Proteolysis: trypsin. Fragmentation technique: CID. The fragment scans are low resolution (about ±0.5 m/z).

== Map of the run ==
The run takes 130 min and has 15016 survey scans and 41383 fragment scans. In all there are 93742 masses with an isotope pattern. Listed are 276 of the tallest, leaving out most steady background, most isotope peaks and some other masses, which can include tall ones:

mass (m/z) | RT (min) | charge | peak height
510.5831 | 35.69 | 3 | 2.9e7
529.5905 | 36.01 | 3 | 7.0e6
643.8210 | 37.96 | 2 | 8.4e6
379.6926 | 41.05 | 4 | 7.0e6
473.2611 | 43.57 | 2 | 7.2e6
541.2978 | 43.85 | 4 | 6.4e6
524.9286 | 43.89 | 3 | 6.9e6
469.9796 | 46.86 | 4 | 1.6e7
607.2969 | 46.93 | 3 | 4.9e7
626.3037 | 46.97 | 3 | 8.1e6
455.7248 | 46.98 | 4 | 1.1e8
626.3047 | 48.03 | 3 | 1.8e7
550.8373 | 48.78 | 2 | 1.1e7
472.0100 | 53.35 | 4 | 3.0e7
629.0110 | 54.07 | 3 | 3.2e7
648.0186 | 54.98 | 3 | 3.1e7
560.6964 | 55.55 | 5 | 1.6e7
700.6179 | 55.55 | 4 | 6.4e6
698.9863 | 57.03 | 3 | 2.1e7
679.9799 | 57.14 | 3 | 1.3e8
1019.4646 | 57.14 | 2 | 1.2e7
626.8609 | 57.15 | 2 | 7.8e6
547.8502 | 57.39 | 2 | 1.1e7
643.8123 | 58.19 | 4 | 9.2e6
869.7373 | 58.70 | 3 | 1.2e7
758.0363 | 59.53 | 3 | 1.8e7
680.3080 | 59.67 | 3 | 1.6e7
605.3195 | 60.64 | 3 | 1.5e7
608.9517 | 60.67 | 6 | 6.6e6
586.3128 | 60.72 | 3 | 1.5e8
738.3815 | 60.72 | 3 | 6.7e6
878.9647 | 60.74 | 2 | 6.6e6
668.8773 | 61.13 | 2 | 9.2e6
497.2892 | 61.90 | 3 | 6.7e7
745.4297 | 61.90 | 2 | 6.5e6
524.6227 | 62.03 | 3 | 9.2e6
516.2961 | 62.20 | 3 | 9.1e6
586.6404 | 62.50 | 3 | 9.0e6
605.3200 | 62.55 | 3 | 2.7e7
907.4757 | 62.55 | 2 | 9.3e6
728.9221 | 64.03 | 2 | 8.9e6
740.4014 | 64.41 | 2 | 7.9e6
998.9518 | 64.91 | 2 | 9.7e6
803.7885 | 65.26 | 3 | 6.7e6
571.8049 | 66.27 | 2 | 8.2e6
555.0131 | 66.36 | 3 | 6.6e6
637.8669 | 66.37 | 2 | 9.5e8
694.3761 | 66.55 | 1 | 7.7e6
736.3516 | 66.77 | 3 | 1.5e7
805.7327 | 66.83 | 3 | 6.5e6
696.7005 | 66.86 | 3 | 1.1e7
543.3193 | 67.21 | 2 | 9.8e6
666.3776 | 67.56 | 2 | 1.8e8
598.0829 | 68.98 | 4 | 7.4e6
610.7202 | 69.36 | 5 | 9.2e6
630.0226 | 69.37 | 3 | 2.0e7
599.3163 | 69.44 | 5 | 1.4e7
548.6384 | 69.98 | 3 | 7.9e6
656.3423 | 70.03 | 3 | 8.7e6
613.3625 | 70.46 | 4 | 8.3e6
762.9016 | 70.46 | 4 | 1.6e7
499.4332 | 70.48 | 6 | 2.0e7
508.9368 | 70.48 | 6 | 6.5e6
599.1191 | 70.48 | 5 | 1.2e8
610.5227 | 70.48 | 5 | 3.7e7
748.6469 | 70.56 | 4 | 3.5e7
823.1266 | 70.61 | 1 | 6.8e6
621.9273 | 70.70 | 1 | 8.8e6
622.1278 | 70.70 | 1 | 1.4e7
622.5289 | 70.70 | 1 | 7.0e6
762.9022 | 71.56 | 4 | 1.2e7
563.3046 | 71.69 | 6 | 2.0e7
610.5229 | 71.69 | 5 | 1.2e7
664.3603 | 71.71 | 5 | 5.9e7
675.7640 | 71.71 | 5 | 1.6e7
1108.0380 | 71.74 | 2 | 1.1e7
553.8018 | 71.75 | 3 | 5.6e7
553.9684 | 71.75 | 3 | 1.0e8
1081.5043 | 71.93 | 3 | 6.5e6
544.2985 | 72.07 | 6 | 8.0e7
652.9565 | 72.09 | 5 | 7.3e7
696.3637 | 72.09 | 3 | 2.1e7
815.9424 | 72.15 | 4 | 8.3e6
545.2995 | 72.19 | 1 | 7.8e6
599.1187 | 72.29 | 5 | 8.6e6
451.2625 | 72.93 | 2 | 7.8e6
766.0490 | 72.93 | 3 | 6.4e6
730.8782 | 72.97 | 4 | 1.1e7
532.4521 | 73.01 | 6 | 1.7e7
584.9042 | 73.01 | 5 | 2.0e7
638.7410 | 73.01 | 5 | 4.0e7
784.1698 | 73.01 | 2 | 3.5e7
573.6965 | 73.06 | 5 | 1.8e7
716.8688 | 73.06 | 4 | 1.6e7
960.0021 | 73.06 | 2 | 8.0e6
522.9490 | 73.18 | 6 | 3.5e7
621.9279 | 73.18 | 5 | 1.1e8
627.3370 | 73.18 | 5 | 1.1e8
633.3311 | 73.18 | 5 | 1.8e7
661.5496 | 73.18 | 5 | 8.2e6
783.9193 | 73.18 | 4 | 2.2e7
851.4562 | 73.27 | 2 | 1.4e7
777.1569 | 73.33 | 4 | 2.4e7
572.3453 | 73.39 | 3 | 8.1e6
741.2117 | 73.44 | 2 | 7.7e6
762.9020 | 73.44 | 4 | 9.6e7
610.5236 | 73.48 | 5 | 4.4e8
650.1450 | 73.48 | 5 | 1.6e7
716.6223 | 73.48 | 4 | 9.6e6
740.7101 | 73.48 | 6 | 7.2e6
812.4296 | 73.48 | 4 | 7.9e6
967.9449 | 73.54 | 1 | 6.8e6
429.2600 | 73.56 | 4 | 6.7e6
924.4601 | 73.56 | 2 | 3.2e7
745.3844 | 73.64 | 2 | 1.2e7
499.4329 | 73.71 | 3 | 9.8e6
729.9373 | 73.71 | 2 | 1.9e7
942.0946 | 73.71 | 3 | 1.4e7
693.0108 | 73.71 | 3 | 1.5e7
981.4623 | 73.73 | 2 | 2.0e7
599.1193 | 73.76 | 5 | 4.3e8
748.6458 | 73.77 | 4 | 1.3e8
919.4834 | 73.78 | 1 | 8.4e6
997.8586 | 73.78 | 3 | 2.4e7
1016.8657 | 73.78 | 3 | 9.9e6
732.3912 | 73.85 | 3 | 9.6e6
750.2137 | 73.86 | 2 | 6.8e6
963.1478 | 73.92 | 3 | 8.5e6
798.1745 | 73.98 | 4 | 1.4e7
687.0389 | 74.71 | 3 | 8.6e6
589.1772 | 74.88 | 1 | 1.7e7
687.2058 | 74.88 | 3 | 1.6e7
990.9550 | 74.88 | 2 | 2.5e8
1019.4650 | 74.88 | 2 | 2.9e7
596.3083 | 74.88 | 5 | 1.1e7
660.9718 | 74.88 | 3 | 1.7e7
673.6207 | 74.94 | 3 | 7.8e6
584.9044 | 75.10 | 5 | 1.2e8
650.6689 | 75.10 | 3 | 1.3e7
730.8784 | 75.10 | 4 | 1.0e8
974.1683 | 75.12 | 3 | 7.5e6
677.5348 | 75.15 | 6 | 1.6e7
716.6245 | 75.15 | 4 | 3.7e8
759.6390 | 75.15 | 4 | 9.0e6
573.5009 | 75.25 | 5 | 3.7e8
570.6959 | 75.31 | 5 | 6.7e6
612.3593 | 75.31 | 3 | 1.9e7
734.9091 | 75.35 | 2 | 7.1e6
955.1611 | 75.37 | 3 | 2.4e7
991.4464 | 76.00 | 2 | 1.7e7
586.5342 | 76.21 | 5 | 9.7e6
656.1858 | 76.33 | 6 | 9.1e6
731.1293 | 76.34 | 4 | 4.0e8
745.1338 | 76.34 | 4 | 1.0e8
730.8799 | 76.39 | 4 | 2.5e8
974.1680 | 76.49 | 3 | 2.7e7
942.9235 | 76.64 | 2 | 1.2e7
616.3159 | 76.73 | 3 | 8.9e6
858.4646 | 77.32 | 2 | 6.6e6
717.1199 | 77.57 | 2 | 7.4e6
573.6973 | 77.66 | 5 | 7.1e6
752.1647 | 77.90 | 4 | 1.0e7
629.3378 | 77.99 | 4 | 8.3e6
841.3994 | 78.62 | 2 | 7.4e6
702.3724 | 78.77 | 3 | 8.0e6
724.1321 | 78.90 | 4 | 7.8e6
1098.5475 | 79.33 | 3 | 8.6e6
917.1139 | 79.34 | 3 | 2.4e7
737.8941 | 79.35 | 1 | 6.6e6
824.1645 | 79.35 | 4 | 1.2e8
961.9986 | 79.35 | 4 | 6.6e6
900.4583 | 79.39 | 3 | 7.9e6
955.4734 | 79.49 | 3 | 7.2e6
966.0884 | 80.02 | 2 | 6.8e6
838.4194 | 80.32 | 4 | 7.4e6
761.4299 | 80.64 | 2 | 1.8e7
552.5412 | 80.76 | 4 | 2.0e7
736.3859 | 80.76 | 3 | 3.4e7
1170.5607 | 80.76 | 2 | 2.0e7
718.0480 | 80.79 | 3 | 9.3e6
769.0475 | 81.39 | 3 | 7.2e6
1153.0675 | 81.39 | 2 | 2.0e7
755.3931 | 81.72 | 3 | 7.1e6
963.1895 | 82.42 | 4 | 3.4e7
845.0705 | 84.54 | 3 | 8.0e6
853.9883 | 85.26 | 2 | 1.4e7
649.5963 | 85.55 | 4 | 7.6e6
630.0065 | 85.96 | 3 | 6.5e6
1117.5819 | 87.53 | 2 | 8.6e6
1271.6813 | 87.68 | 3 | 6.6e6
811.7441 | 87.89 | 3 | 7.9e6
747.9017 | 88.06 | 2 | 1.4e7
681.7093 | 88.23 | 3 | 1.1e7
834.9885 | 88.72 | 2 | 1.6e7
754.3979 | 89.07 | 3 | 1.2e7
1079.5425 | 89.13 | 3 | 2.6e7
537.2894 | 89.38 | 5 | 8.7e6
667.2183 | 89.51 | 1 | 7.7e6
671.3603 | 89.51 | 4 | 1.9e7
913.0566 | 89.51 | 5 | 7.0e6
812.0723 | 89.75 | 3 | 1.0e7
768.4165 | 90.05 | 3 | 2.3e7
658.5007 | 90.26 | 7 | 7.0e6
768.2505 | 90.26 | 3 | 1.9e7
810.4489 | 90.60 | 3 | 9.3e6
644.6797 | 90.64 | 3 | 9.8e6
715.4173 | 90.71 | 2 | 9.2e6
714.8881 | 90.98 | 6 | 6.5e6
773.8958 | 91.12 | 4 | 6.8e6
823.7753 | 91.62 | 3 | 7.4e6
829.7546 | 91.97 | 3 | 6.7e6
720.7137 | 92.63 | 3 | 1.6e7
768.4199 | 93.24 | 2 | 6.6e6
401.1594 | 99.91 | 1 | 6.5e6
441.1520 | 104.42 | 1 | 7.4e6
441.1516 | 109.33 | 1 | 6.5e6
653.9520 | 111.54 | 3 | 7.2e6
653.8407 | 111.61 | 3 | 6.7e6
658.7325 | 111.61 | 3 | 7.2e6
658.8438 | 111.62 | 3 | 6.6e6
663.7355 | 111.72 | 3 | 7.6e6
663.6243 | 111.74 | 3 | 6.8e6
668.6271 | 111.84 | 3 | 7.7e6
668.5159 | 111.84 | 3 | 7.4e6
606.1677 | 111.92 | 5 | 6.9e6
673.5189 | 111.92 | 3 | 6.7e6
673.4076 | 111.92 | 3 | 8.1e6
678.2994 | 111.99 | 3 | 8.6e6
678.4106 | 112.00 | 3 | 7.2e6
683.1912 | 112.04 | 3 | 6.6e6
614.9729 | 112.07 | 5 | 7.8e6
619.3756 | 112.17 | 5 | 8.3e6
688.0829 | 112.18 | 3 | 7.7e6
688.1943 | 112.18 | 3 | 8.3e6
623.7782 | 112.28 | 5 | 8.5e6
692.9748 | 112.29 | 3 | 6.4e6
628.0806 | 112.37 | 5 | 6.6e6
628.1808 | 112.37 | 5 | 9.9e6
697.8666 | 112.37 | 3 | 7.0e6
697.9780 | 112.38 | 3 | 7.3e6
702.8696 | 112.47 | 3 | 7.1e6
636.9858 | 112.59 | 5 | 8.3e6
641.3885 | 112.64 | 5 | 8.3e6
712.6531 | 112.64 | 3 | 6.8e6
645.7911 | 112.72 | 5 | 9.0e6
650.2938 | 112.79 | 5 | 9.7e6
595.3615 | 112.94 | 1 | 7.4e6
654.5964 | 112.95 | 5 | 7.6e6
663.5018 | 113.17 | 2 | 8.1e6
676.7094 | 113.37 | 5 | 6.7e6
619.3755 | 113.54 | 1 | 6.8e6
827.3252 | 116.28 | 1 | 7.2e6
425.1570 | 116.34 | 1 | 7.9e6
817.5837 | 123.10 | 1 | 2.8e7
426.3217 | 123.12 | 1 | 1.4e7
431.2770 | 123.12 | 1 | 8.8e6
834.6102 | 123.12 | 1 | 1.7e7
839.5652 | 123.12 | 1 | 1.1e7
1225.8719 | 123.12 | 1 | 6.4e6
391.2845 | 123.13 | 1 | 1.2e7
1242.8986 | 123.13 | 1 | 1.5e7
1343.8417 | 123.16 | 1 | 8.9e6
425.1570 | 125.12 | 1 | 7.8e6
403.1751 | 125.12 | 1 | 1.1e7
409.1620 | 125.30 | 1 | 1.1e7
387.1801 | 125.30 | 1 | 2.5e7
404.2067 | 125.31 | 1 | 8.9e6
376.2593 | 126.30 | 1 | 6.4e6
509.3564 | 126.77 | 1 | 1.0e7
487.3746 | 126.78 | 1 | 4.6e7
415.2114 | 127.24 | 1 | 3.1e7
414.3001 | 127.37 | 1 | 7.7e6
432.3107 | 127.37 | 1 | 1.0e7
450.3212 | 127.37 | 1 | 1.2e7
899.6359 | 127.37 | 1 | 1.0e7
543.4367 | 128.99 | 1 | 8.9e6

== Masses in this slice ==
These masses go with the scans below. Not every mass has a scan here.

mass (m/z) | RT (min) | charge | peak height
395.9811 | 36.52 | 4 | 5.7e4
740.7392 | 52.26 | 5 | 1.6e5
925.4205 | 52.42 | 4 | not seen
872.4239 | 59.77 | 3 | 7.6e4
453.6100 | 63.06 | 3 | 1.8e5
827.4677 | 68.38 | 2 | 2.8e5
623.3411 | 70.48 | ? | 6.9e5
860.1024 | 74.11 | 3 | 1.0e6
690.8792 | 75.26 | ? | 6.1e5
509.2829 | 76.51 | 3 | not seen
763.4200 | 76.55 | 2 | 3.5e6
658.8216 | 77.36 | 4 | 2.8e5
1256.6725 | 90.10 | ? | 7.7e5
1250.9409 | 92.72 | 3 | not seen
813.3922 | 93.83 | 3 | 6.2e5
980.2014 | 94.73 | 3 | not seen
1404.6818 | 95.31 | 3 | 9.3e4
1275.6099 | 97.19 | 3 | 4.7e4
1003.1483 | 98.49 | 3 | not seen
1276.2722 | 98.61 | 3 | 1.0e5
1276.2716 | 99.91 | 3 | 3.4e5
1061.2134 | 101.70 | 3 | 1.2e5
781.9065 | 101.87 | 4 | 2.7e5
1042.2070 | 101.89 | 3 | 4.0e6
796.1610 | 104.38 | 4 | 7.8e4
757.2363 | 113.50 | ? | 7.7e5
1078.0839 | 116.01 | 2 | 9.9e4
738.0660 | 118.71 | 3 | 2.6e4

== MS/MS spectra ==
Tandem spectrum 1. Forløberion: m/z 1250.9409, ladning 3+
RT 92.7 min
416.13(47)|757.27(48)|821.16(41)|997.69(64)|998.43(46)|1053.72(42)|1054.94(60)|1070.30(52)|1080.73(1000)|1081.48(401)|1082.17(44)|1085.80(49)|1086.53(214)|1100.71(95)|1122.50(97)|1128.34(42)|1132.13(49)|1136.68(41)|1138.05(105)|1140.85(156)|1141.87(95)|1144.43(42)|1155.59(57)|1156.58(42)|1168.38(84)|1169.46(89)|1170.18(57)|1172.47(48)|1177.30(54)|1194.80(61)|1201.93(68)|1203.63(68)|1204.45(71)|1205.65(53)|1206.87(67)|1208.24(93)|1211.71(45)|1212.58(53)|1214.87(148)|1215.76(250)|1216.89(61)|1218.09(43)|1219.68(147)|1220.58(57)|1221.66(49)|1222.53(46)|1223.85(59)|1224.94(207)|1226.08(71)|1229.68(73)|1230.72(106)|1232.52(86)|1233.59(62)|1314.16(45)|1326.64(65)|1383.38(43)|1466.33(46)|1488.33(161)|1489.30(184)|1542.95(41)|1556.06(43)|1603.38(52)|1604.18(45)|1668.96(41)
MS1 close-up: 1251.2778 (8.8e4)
Sequence: GGSPEEAFPVQLDLTTNPQGDTLDVSFLYLEPGDK at M+1 (0.80); else anything else (0.20)
Interpreted peaks: 1081.48 = y9, 1488.33 = y27^2+, 1168.38 = y10, 997.69 = y18^2+, 1155.59 = y21^2+, 1212.58 = b12, 1603.38 = b30^2+, 757.27 = b8-18, 416.13 = y4

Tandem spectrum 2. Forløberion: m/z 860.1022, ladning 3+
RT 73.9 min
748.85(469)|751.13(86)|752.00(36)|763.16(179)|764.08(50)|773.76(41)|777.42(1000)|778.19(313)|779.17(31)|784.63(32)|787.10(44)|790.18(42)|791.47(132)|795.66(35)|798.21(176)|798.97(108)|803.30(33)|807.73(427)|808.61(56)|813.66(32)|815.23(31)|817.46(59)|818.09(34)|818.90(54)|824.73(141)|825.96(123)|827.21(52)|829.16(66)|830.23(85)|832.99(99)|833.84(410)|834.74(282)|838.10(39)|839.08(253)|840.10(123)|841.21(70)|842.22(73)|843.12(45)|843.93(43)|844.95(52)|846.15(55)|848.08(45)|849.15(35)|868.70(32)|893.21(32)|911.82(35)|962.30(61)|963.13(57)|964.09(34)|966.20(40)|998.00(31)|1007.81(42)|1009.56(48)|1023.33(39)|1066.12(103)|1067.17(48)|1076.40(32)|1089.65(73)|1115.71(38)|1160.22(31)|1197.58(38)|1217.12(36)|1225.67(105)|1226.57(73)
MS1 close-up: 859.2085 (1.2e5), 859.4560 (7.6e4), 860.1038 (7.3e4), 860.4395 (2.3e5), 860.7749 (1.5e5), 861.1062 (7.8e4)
Sequence: KGYVSLEDYTSFLIDKESENIK (0.90)
Interpreted peaks: 777.42 = b7, 1225.67 = y21^2+ or b11-18, 1066.12 = y18^2+

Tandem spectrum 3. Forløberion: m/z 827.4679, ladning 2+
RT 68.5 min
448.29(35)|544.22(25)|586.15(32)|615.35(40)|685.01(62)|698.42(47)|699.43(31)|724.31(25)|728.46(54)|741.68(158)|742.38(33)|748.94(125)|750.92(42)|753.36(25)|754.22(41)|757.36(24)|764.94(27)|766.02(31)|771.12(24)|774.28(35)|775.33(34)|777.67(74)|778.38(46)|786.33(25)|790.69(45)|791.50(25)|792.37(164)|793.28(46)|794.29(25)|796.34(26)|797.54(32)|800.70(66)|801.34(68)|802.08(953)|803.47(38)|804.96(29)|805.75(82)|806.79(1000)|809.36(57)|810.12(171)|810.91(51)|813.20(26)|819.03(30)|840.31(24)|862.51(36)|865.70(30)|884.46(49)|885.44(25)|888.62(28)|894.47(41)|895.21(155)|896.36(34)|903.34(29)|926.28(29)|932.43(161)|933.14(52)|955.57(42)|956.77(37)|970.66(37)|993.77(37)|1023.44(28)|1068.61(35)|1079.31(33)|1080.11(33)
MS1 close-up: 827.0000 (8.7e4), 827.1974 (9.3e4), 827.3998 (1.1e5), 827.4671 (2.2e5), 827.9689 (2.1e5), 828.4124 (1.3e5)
Sequence: [+57.0215]-DLGQDLAGVIAIQRK (0.35); else anything else (0.65)
Interpreted peaks: 741.68 = y14^2+, 728.46 = y6, 884.46 = y8, 955.57 = y9, 615.35 = y5, 1068.61 = y10, 586.15 = b5, 544.22 = y4, 753.36 = b7-17, 885.44 = y8 iso1

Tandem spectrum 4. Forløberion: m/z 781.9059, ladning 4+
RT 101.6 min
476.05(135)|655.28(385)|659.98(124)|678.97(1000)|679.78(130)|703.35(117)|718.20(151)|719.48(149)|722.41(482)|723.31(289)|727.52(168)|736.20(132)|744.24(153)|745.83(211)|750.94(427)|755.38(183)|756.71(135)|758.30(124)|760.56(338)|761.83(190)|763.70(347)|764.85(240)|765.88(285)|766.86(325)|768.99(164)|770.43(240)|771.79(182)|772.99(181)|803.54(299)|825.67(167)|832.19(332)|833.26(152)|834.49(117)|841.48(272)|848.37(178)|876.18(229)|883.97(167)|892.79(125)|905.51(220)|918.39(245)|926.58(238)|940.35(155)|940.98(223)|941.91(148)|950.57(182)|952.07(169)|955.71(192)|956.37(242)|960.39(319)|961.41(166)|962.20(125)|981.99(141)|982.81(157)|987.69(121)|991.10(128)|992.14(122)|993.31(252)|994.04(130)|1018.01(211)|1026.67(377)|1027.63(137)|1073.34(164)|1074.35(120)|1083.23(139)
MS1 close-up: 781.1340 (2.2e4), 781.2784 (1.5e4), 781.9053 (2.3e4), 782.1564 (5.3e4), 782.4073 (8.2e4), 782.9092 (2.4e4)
Sequence: IQLLEEELDRAQEQLATALQNLEEAEK (0.90)
Interpreted peaks: 1026.67 = b18^2+, 832.19 = y7, 960.39 = y8, 848.37 = b14^2+, 961.41 = y8 iso1, 833.26 = y7 iso1, 718.20 = y6, 1083.23 = b19^2+, 991.10 = b17^2+

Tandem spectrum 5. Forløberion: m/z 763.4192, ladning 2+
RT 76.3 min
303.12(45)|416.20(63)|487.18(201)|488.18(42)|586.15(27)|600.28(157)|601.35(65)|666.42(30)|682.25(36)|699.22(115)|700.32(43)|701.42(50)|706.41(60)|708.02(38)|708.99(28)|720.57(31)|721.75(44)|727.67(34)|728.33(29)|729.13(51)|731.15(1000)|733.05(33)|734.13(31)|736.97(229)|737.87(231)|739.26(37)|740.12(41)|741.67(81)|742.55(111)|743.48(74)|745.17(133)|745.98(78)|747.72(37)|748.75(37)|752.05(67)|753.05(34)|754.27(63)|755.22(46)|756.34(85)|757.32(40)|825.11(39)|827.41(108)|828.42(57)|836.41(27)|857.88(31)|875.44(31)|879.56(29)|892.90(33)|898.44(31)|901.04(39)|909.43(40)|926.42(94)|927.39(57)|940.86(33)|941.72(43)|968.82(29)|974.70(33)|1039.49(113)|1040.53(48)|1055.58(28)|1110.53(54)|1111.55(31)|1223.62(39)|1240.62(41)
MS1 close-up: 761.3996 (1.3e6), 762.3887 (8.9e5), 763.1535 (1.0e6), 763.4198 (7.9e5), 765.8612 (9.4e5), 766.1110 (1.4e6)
Sequence: [+57.0215]-DLGQDLAGVIAIQR (0.65); else anything else (0.35)
Interpreted peaks: 487.18 = y4, 600.28 = y5, 699.22 = b6, 1039.49 = b10, 827.41 = y8, 926.42 = b9, 756.34 = y7, 601.35 = y5 iso1, 416.20 = y3, 828.42 = y8 iso1, 927.39 = b9 iso1, 1110.53 = b11, 1040.53 = b10 iso1, 303.12 = y2, 700.32 = b6 iso1, 488.18 = y4 iso1, 1240.62 = y12, 757.32 = y7 iso1, 909.43 = b9-17, 682.25 = b6-17, 1111.55 = b11 iso1, 1055.58 = y10, 586.15 = b5

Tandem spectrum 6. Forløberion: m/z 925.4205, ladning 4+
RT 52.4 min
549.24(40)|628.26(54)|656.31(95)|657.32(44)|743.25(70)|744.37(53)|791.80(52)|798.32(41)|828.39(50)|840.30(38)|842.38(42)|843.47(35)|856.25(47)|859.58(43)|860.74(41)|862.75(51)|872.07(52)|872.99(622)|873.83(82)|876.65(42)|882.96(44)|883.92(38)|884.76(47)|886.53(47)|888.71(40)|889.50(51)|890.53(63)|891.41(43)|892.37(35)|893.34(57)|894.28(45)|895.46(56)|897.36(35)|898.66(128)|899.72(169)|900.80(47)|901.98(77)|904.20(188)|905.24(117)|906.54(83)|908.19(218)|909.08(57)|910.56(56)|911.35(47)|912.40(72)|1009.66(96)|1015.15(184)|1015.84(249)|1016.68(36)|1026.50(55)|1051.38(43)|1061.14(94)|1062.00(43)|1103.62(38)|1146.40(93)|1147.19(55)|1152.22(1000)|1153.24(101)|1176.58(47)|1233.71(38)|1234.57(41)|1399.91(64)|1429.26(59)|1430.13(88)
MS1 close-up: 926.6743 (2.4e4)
Sequence: FLEEHPGGEEVLREQAGGDATENFEDVGHSTDAR (0.90)
Interpreted peaks: 1152.22 = b32^3+, 1015.15 = y29^3+, 656.31 = b5, 1061.14 = y30^3+, 743.25 = y7, 1429.26 = b26^2+, 1176.58 = b22^2+, 657.32 = b5 iso1, 842.38 = y8, 549.24 = y5

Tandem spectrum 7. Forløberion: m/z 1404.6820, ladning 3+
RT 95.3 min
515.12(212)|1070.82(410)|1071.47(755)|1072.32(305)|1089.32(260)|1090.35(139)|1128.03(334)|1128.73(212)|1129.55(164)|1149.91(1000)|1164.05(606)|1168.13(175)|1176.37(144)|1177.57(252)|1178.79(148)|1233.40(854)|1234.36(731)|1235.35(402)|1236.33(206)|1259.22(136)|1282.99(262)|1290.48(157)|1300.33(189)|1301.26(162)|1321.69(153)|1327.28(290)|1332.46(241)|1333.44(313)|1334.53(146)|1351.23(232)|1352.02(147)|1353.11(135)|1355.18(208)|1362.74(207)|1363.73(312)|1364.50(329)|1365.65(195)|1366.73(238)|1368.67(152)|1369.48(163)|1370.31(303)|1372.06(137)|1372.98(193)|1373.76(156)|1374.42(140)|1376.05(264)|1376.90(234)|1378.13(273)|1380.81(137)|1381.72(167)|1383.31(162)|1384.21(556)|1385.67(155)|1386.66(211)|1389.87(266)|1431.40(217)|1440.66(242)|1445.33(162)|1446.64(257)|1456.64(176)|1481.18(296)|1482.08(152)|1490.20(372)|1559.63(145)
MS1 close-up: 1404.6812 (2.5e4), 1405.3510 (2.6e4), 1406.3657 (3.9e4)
Sequence: IFSGPSSEQFGYSVQQ[+0.9840]LTNPQGNWLLVGSPWSGFPENR (0.20); else IFSGPSSEQFGYSVQ[+0.9840]QLTNPQGNWLLVGSPWSGFPENR (0.20); else IFSGPSSEQFGYSVQQLTN[+0.9840]PQGNWLLVGSPWSGFPENR (0.15); else IFSGPSSEQFGYSVQQLTNPQGN[+0.9840]WLLVGSPWSGFPENR (0.10); else anything else (0.35)
The site of the modification is ambiguous.
Interpreted peaks under the best match: 1233.40 = y11, 1071.47 = y19^2+, 1234.36 = y11 iso1, 1384.21 = b25^2+, 1490.20 = b27^2+, 1128.03 = y20^2+, 1363.73 = y24^2+, 1481.18 = b27-18^2+, 1089.32 = y9, 1177.57 = b22^2+, 1440.66 = b26^2+, 1332.46 = y12, 515.12 = y4, 1456.64 = y26^2+, 1176.37 = y10, 1090.35 = y9 iso1

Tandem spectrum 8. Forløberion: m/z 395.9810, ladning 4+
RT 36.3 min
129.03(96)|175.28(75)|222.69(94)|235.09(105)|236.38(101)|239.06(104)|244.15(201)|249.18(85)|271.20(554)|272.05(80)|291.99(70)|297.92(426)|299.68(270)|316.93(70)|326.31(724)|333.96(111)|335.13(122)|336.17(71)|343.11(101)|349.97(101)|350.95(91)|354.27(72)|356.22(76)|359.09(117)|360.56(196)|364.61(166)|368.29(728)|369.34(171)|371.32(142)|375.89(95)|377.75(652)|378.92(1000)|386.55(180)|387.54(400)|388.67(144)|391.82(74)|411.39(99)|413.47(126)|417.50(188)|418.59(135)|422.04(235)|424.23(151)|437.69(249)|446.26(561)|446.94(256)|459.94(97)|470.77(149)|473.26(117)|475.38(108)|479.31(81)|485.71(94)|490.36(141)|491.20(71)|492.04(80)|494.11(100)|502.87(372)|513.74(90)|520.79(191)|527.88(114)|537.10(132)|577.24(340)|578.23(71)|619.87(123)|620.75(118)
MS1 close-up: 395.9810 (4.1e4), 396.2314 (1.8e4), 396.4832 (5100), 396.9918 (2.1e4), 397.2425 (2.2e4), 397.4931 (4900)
Sequence: RLRN[+0.9840]GHVGISFVPK (0.90)
Interpreted peaks: 368.29 = b6^2+, 446.26 = b8^2+, 271.20 = b4^2+, 297.92 = b8^3+, 502.87 = b9^2+, 577.24 = y5, 299.68 = b5^2+, 244.15 = y2, 520.79 = y10^2+, 490.36 = y4, 619.87 = b11^2+, 343.11 = y3, 129.03 = a1 or y1-18, 391.82 = parent-18^4+

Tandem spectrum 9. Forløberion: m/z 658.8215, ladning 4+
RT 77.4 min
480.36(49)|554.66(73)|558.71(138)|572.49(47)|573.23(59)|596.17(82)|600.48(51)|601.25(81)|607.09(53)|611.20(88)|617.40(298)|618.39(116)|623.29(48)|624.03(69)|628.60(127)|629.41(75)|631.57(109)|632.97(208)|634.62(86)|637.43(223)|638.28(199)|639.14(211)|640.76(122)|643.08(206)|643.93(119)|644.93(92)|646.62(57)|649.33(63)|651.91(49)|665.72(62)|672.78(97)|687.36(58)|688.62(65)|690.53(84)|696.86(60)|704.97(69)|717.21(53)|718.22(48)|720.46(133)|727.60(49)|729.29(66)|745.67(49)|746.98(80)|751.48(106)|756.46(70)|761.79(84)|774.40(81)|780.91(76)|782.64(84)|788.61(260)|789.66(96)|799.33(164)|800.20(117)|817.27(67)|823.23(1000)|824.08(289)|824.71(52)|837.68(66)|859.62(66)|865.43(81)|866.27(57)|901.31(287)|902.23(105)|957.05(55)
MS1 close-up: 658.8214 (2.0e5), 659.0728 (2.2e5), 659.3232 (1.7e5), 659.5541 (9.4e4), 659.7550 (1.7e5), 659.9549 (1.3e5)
Sequence: ERARGEELDEDLFLQLTGGHEAF (0.90)
Interpreted peaks: 823.23 = b22^3+, 617.40 = y6, 618.39 = y6 iso1

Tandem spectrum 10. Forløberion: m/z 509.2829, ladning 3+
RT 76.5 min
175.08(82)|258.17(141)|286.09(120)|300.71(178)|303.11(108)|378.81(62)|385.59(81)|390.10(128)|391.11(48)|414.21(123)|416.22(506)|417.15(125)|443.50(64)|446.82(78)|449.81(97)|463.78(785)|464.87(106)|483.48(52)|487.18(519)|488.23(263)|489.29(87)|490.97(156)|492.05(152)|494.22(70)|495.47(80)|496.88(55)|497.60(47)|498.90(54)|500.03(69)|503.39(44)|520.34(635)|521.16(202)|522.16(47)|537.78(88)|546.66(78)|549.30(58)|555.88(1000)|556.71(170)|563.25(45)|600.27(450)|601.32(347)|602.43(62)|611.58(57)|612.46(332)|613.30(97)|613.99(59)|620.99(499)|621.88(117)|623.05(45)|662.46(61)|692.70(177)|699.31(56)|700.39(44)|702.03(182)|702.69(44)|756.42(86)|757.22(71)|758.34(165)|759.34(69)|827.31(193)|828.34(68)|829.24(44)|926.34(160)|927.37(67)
Sequence: [+57.0215]-DLGQDLAGVIAIQR (0.30); else D[+57.0215]LGQDLAGVIAIQR (0.30); else DLGQD[+57.0215]LAGVIAIQR (0.15); else anything else (0.25)
The site of the modification is ambiguous.
Interpreted peaks under the best match: 555.88 = b11^2+, 463.78 = b9^2+, 520.34 = b10^2+, 487.18 = y4, 416.22 = y3, 620.99 = y12^2+, 600.27 = y5, 612.46 = b12^2+, 827.31 = b8, 300.71 = y5^2+, 926.34 = b9, 417.15 = y3 iso1, 414.21 = y8^2+ or b8^2+, 286.09 = b2 or y2-17, 303.11 = y2, 756.42 = y7, 175.08 = y1, 385.59 = b7^2+, 546.66 = b11-18^2+, 828.34 = b8 iso1, 927.37 = b9 iso1, 378.81 = y7^2+

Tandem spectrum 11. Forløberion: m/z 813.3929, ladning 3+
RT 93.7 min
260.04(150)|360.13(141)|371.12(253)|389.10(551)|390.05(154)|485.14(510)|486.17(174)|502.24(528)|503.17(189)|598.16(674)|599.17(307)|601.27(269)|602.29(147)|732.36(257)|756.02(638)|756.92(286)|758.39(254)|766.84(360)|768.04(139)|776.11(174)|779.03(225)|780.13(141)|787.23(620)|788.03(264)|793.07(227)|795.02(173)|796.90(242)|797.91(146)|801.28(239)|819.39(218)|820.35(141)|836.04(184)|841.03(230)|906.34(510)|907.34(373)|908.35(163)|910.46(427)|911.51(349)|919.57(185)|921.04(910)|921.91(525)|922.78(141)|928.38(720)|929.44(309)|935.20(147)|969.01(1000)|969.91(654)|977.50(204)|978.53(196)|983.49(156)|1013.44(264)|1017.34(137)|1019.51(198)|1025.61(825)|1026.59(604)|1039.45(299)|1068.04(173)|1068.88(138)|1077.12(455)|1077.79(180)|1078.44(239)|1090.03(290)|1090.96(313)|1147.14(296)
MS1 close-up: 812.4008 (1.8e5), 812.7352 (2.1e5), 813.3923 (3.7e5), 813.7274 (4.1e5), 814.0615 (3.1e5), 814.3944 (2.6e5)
Sequence: [+57.0215]-DLQAIC[+57.0215]GLSC[+57.0215]DELSSMVLELK (0.65); else D[+57.0215]LQAIC[+57.0215]GLSC[+57.0215]DELSSMVLELK (0.05); else anything else (0.30)
The site of the modification is ambiguous.
Interpreted peaks under the best match: 969.01 = b17^2+, 921.04 = y16^2+, 1025.61 = b18^2+, 928.38 = b8, 598.16 = b5, 756.02 = y13^2+, 389.10 = y3, 502.24 = y4, 485.14 = b4, 906.34 = y8, 1077.12 = y19^2+, 910.46 = b16-18^2+, 907.34 = y8 iso1, 766.84 = b13^2+, 929.44 = b8 iso1, 599.17 = b5 iso1, 1090.03 = b19^2+, 601.27 = y5, 1013.44 = y18^2+, 732.36 = y6, 371.12 = y3-18, 801.28 = b14-18^2+ or y7-18, 841.03 = y15^2+, 819.39 = y7, 977.50 = y17^2+, 1019.51 = y9, 503.17 = y4 iso1, 919.57 = b16^2+, 486.17 = b4 iso1, 1068.04 = y19-18^2+, 390.05 = y3 iso1, 260.04 = y2, 820.35 = y7 iso1

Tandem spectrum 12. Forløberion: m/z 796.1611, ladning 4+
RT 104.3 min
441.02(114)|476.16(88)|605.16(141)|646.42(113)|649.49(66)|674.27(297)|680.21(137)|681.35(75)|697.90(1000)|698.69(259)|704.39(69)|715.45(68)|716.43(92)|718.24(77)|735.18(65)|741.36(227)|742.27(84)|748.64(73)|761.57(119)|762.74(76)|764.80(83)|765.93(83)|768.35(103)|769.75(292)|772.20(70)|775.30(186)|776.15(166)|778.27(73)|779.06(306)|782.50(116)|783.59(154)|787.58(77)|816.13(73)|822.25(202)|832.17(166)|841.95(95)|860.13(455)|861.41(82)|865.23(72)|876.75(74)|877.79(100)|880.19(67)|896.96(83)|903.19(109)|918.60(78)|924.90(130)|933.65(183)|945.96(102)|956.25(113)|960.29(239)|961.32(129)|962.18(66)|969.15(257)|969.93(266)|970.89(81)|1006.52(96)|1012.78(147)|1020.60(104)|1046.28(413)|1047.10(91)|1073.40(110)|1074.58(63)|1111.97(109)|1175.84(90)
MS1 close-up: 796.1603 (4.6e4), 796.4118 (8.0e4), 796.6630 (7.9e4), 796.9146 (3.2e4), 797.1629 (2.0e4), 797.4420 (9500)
Sequence: [+57.0215]-IQLLEEELDRAQEQLATALQNLEEAEK (0.35); else IQLLE[+57.0215]EELDRAQEQLATALQNLEEAEK (0.10); else IQLLEE[+57.0215]ELDRAQEQLATALQNLEEAEK (0.10); else anything else (0.45)
The site of the modification is ambiguous.
Interpreted peaks under the best match: 1046.28 = b18-18^2+ or b18-17^2+, 779.06 = y14^2+, 969.15 = b16^2+, 960.29 = y8, 933.65 = b15^2+, 832.17 = y7, 605.16 = y5, 961.32 = y8 iso1, 1073.40 = y9, 1111.97 = b19^2+, 1175.84 = b20^2+, 476.16 = y4, 718.24 = y6, 876.75 = b14^2+, 715.45 = y13^2+, 1074.58 = y9 iso1

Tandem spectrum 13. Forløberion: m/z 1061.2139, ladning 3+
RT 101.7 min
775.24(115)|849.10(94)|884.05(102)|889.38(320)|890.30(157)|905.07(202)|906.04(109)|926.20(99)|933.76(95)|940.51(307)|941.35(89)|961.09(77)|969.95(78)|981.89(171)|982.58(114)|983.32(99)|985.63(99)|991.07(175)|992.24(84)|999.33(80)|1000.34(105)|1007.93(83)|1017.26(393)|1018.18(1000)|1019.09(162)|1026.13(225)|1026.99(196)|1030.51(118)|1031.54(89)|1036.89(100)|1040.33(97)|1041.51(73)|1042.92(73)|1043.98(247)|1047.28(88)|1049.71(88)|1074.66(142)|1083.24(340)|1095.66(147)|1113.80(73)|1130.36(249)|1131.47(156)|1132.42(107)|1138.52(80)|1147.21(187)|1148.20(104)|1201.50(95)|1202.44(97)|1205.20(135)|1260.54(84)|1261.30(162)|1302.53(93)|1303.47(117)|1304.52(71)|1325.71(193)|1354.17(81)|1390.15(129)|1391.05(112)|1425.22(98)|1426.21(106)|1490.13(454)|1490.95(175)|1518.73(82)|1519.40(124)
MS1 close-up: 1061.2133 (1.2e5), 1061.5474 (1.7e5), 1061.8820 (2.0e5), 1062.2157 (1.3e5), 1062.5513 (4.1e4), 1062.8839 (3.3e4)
Sequence: IQLLEEELDRAQEQLATALQNLEEAE[+57.0215]K (0.20); else IQLLEEELDRAQEQLATALQNLE[+57.0215]EAEK (0.10); else IQLLEEELDRAQEQLATALQNLEE[+57.0215]AEK (0.05); else anything else (0.65)
The site of the modification is ambiguous.
Interpreted peaks under the best match: 1017.26 = y8, 1083.24 = b19^2+ or b9, 889.38 = y7, 940.51 = b16^2+, 1130.36 = y9, 905.07 = b15^2+, 1147.21 = b20^2+, 991.07 = b17^2+, 890.30 = y7 iso1, 1131.47 = y9 iso1, 775.24 = y6, 1425.22 = b25^2+, 1201.50 = y10, 1302.53 = y11, 1260.54 = b22^2+, 999.33 = y8-18

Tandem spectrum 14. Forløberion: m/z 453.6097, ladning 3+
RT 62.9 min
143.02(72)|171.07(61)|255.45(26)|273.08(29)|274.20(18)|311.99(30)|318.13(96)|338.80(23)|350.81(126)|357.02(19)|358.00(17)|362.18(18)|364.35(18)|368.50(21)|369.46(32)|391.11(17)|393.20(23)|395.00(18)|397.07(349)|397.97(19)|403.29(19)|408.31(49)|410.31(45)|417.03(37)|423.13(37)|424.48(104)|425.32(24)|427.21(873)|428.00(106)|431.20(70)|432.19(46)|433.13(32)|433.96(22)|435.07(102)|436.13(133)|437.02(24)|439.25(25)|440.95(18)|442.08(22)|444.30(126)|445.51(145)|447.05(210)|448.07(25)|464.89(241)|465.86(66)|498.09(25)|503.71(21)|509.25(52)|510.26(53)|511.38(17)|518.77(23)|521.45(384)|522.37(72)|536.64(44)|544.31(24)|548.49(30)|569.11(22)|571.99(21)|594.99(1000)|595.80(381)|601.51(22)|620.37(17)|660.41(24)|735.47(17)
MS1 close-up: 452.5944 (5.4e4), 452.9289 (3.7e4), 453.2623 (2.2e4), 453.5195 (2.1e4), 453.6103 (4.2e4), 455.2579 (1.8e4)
Sequence: GLFIIDAK[+57.0215]GVLR (0.55); else GLFIID[+57.0215]AKGVLR (0.15); else anything else (0.30)
The site of the modification is ambiguous.
Interpreted peaks under the best match: 594.99 = y10^2+, 427.21 = y4-17, 521.45 = y9^2+, 397.07 = y10^3+, 464.89 = y8^2+, 350.81 = y6^2+, 444.30 = y4, 318.13 = b3, 431.20 = b4, 171.07 = b2, 408.31 = y7^2+, 544.31 = b5

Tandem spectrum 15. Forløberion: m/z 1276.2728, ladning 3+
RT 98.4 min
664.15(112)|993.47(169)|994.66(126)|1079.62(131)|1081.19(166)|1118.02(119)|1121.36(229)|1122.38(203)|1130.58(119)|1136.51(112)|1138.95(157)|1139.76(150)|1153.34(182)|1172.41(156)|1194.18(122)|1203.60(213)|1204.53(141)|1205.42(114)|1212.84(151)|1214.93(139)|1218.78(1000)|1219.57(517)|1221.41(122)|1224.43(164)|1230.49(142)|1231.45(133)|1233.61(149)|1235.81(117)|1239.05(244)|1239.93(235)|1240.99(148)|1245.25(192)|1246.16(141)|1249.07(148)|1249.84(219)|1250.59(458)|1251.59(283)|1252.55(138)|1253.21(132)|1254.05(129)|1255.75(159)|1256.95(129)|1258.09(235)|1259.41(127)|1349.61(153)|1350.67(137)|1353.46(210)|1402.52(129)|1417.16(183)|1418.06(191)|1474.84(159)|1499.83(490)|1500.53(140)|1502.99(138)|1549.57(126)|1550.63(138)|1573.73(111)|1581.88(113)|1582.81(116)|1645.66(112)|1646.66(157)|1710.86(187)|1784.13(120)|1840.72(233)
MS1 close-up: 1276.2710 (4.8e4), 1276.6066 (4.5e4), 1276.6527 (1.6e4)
Sequence: ATPPQIVN[+0.9840]GNHYC[+57.0215]GDYELFVEAVEQDTLQEFLK at M+1 (0.90)
Interpreted peaks: 1218.78 = y31^3+, 1250.59 = y10, 1251.59 = y10 iso1, 1239.05 = b22^2+, 1840.72 = b32^2+, 1121.36 = y9, 1203.60 = b21^2+, 1353.46 = b24^2+, 1122.38 = y9 iso1, 1417.16 = y23^2+ or b25^2+, 993.47 = y8 or b10, 1474.84 = b26^2+, 1138.95 = b20^2+, 1349.61 = y11, 1233.61 = y10-17, 1550.63 = y13 iso1, 1502.99 = y25^2+, 1350.67 = y11 iso1, 1549.57 = y13, 1784.13 = b31^2+, 1130.58 = b11, 1581.88 = b28^2+, 664.15 = y5, 1645.66 = b29^2+

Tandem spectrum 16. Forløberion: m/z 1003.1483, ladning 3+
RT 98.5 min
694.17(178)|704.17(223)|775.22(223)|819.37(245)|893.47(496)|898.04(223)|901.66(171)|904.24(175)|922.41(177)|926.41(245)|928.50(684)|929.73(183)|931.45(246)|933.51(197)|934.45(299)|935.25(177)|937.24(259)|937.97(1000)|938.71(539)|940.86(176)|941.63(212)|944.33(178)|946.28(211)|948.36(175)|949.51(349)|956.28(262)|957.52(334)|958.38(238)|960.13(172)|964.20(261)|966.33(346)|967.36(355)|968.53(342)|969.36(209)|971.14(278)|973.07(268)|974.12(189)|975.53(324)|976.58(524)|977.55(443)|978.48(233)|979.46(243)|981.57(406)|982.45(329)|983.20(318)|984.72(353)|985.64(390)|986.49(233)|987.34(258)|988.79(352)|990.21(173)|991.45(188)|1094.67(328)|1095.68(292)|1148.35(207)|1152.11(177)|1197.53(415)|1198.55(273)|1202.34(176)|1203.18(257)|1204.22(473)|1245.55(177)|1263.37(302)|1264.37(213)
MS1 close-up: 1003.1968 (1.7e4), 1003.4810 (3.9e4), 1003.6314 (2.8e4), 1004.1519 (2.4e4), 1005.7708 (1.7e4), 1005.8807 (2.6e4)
Sequence: LKETYALFQFFQDLDDEEAWIEEK (0.90)
Interpreted peaks: 966.33 = b8, 957.52 = y15^2+, 1094.67 = y17^2+ or b9, 1263.37 = y10, 819.37 = b7, 775.22 = y6, 704.17 = y5, 1264.37 = y10 iso1, 1148.35 = y9, 904.24 = y7, 948.36 = b8-18 or y15-18^2+

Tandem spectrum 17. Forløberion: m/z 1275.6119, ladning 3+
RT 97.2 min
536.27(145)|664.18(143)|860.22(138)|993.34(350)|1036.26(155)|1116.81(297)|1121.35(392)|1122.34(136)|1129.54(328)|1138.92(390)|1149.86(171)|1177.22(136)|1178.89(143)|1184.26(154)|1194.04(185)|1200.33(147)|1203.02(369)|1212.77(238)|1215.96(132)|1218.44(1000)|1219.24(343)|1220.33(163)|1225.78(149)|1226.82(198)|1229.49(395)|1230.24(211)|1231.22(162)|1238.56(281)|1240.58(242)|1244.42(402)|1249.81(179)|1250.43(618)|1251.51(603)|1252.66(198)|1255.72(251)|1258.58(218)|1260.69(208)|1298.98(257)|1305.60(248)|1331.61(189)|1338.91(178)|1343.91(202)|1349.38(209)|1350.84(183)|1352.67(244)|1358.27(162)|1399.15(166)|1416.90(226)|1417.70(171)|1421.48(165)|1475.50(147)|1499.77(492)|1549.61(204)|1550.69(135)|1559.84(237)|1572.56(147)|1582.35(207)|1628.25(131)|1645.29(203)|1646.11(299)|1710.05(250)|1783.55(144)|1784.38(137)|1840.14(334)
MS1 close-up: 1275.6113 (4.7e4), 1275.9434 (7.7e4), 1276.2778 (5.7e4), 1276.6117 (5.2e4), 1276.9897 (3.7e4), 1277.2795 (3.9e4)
Sequence: ATPPQIVNGNHYC[+57.0215]GDYELFVEAVEQDTLQEFLK (0.90)
Interpreted peaks: 1218.44 = y31^3+, 1250.43 = y10, 1251.51 = y10 iso1, 1229.49 = b22-18^2+, 1121.35 = y9, 1138.92 = b20^2+, 1203.02 = b21^2+, 993.34 = y8, 1840.14 = b32^2+, 1129.54 = b11 or b20-18^2+, 1238.56 = b22^2+, 1710.05 = b30^2+, 1352.67 = b24^2+, 1559.84 = y26^2+, 1416.90 = y23^2+ or b25^2+, 1349.38 = y11, 1549.61 = y13, 1645.29 = b29^2+, 1331.61 = y11-18, 1194.04 = b21-18^2+, 536.27 = y4, 1783.55 = b31^2+, 664.18 = y5, 860.22 = b9-18 or y7-18, 1122.34 = y9 iso1, 1550.69 = y13 iso1

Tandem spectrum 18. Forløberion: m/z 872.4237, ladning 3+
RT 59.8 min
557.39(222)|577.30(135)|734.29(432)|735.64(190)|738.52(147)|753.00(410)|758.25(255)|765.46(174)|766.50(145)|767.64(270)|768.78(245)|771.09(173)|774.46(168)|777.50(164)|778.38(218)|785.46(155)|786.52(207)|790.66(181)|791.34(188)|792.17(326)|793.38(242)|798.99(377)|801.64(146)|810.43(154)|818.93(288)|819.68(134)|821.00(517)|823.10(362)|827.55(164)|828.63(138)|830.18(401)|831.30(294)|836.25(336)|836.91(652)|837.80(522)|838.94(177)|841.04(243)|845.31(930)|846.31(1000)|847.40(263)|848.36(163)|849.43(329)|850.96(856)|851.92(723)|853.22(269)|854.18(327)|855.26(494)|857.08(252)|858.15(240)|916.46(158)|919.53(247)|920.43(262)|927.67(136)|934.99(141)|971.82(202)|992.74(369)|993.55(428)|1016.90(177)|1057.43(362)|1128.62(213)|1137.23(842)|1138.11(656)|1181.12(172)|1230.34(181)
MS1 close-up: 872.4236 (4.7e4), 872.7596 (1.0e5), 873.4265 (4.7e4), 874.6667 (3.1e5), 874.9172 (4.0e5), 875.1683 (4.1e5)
Sequence: [+57.0215]-VWC[+57.0215]QFLQEGC[+57.0215]HPLVTSAVDRR (0.80); else anything else (0.20)
Interpreted peaks: 1137.23 = y19^2+, 734.29 = y13^2+, 798.99 = y14^2+, 1057.43 = y18^2+, 857.08 = b13^2+, 919.53 = y16^2+, 557.39 = y10^2+, 778.38 = b5, 1230.34 = y20^2+

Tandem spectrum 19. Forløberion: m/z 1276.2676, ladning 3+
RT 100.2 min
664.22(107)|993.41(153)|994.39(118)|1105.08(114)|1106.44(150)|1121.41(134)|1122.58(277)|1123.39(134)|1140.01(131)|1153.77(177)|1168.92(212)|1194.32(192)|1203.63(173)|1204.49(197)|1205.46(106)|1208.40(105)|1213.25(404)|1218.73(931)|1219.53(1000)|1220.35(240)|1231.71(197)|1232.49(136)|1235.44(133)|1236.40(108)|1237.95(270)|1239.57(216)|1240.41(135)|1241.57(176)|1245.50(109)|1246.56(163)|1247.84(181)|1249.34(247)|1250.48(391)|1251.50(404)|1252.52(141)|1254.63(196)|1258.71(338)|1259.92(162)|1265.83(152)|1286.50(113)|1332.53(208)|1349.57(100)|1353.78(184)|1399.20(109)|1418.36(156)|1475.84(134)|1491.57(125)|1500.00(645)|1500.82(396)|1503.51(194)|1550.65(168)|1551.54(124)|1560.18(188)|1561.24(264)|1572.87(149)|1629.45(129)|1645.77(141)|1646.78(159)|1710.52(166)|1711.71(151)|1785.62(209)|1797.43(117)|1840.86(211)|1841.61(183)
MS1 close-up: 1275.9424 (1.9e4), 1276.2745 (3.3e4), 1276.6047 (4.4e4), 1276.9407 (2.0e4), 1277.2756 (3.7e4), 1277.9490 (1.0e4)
Sequence: ATPPQ[+0.9840]IVN[+0.9840]GNHYC[+57.0215]GDYELFVEAVEQDTLQEFLK (0.45); else ATPPQ[+0.9840]IVNGN[+0.9840]HYC[+57.0215]GDYELFVEAVEQDTLQEFLK (0.25); else ATPPQIVN[+0.9840]GN[+0.9840]HYC[+57.0215]GDYELFVEAVEQDTLQEFLK (0.20); else anything else (0.10)
The site of the modification is ambiguous.
Interpreted peaks under the best match: 1250.48 = y10, 1239.57 = b22^2+, 1840.86 = b32^2+, 1204.49 = b21^2+, 1560.18 = y26^2+, 1353.78 = b24^2+, 993.41 = y8, 1121.41 = y9, 1140.01 = b20^2+, 664.22 = y5, 1349.57 = y11

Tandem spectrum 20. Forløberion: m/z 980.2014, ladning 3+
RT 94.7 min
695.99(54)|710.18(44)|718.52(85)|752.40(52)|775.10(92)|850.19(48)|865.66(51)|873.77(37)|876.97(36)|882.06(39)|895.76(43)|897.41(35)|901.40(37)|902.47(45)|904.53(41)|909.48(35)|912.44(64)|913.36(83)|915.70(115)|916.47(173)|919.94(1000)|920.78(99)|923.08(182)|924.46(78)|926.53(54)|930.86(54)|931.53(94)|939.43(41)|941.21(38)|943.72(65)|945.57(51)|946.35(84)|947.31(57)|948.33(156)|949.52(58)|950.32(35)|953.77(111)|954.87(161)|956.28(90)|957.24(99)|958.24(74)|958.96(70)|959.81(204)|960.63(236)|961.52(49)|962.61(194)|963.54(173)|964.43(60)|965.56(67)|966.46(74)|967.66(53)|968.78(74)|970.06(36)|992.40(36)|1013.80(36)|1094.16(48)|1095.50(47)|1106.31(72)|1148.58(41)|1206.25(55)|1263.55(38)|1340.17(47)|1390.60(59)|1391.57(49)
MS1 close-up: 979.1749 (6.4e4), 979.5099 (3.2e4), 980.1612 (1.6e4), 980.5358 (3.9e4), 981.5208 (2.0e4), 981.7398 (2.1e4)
Sequence: [+57.0215]-LAQKVPTANLENVLPLAEDFTEILSR (0.35); else anything else (0.65)
Interpreted peaks: 962.61 = b9-18 or y8-18, 915.70 = b17^2+, 775.10 = b14^2+, 718.52 = y6 or b13^2+, 1390.60 = y12, 752.40 = y13^2+, 1391.57 = y12 iso1

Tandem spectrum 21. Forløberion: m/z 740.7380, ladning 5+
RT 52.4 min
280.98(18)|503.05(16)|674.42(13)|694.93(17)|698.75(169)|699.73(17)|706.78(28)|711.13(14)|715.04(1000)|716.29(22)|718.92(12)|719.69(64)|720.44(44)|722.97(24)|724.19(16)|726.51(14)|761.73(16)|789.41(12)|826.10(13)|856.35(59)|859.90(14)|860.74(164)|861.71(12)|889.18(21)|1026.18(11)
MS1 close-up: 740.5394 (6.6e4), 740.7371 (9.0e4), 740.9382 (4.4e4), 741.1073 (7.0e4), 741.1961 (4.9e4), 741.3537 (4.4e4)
Sequence: unidentified

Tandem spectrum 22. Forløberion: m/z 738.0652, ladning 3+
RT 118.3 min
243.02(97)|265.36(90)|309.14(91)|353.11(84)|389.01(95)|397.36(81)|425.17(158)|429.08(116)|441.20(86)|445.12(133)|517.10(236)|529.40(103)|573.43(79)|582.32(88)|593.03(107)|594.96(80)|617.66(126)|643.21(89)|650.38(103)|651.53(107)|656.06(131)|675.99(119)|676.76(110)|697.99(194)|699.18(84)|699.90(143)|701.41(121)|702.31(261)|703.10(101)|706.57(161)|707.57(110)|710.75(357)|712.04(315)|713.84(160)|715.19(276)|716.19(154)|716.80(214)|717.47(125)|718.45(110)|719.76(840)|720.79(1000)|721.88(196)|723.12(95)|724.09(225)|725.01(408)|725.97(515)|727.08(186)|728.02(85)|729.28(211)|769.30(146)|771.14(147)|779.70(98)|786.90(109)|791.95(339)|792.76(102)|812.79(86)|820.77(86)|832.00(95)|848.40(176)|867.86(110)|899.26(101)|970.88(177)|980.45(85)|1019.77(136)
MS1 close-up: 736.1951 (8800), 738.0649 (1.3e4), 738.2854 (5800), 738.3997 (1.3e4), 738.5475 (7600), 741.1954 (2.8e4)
Sequence: [+57.0215]-NTTPDELLSAVLTAVLQDVR (0.35); else anything else (0.65)
Interpreted peaks: 791.95 = b15^2+, 715.19 = b6, 517.10 = y4, 729.28 = y6, 848.40 = b16^2+, 716.19 = b6 iso1, 1019.77 = b19^2+, 593.03 = y11^2+, 389.01 = y3

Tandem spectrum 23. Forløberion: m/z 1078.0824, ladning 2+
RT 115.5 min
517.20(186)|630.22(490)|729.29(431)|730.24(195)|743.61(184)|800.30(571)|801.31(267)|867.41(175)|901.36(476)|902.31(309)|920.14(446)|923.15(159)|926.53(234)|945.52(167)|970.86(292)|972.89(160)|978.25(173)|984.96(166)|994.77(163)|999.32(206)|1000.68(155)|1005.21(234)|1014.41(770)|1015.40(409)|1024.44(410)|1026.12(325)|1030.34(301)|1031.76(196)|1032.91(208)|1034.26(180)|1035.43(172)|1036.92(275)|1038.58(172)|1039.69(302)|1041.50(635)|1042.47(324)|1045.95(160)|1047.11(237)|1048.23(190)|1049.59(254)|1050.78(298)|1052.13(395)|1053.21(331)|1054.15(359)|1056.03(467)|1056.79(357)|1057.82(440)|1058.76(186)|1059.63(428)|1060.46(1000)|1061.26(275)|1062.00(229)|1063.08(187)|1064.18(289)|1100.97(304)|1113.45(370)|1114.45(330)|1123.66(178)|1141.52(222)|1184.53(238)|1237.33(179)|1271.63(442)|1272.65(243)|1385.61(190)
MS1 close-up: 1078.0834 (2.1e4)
Sequence: NTTPDELLSAVLTAVLQDVR (0.99)
Interpreted peaks: 1014.41 = y9, 800.30 = y7, 630.22 = y5, 901.36 = y8, 920.14 = y17^2+, 1271.63 = y12, 729.29 = y6, 1015.40 = y9 iso1, 1113.45 = y10, 1114.45 = y10 iso1, 902.31 = y8 iso1, 801.31 = y7 iso1, 1272.65 = y12 iso1, 1184.53 = y11, 1141.52 = b11, 730.24 = y6 iso1, 517.20 = y4

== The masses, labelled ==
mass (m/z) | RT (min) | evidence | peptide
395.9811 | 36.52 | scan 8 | RLRN[+0.9840]GHVGISFVPK
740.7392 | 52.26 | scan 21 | unlabelled
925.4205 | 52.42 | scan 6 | FLEEHPGGEEVLREQAGGDATENFEDVGHSTDAR
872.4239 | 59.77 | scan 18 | [+57.0215]-VWC[+57.0215]QFLQEGC[+57.0215]HPLVTSAVDRR (uncertain)
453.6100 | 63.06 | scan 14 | GLFIIDAK[+57.0215]GVLR (uncertain)
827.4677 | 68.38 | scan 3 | [+57.0215]-DLGQDLAGVIAIQRK (only a guess)
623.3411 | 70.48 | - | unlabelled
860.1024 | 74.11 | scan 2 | KGYVSLEDYTSFLIDKESENIK
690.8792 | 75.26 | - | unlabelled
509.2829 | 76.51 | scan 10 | [+57.0215]-DLGQDLAGVIAIQR (only a guess)
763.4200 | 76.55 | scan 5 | [+57.0215]-DLGQDLAGVIAIQR (uncertain)
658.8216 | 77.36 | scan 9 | ERARGEELDEDLFLQLTGGHEAF
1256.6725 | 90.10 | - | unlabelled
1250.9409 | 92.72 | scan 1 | GGSPEEAFPVQLDLTTNPQGDTLDVSFLYLEPGDK at M+1 (uncertain)
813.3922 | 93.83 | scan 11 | [+57.0215]-DLQAIC[+57.0215]GLSC[+57.0215]DELSSMVLELK (uncertain)
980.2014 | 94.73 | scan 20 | [+57.0215]-LAQKVPTANLENVLPLAEDFTEILSR (only a guess)
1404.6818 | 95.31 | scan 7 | IFSGPSSEQFGYSVQQ[+0.9840]LTNPQGNWLLVGSPWSGFPENR (only a guess)
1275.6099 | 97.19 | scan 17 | ATPPQIVNGNHYC[+57.0215]GDYELFVEAVEQDTLQEFLK
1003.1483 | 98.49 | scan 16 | LKETYALFQFFQDLDDEEAWIEEK
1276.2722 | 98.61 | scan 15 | ATPPQIVN[+0.9840]GNHYC[+57.0215]GDYELFVEAVEQDTLQEFLK at M+1
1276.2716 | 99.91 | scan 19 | ATPPQ[+0.9840]IVN[+0.9840]GNHYC[+57.0215]GDYELFVEAVEQDTLQEFLK (site uncertain)
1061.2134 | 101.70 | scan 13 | IQLLEEELDRAQEQLATALQNLEEAE[+57.0215]K (only a guess)
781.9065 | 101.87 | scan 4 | IQLLEEELDRAQEQLATALQNLEEAEK
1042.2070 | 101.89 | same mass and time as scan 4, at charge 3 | IQLLEEELDRAQEQLATALQNLEEAEK
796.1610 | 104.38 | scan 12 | [+57.0215]-IQLLEEELDRAQEQLATALQNLEEAEK (only a guess)
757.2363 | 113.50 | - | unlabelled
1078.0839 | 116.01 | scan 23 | NTTPDELLSAVLTAVLQDVR
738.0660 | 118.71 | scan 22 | [+57.0215]-NTTPDELLSAVLTAVLQDVR (only a guess)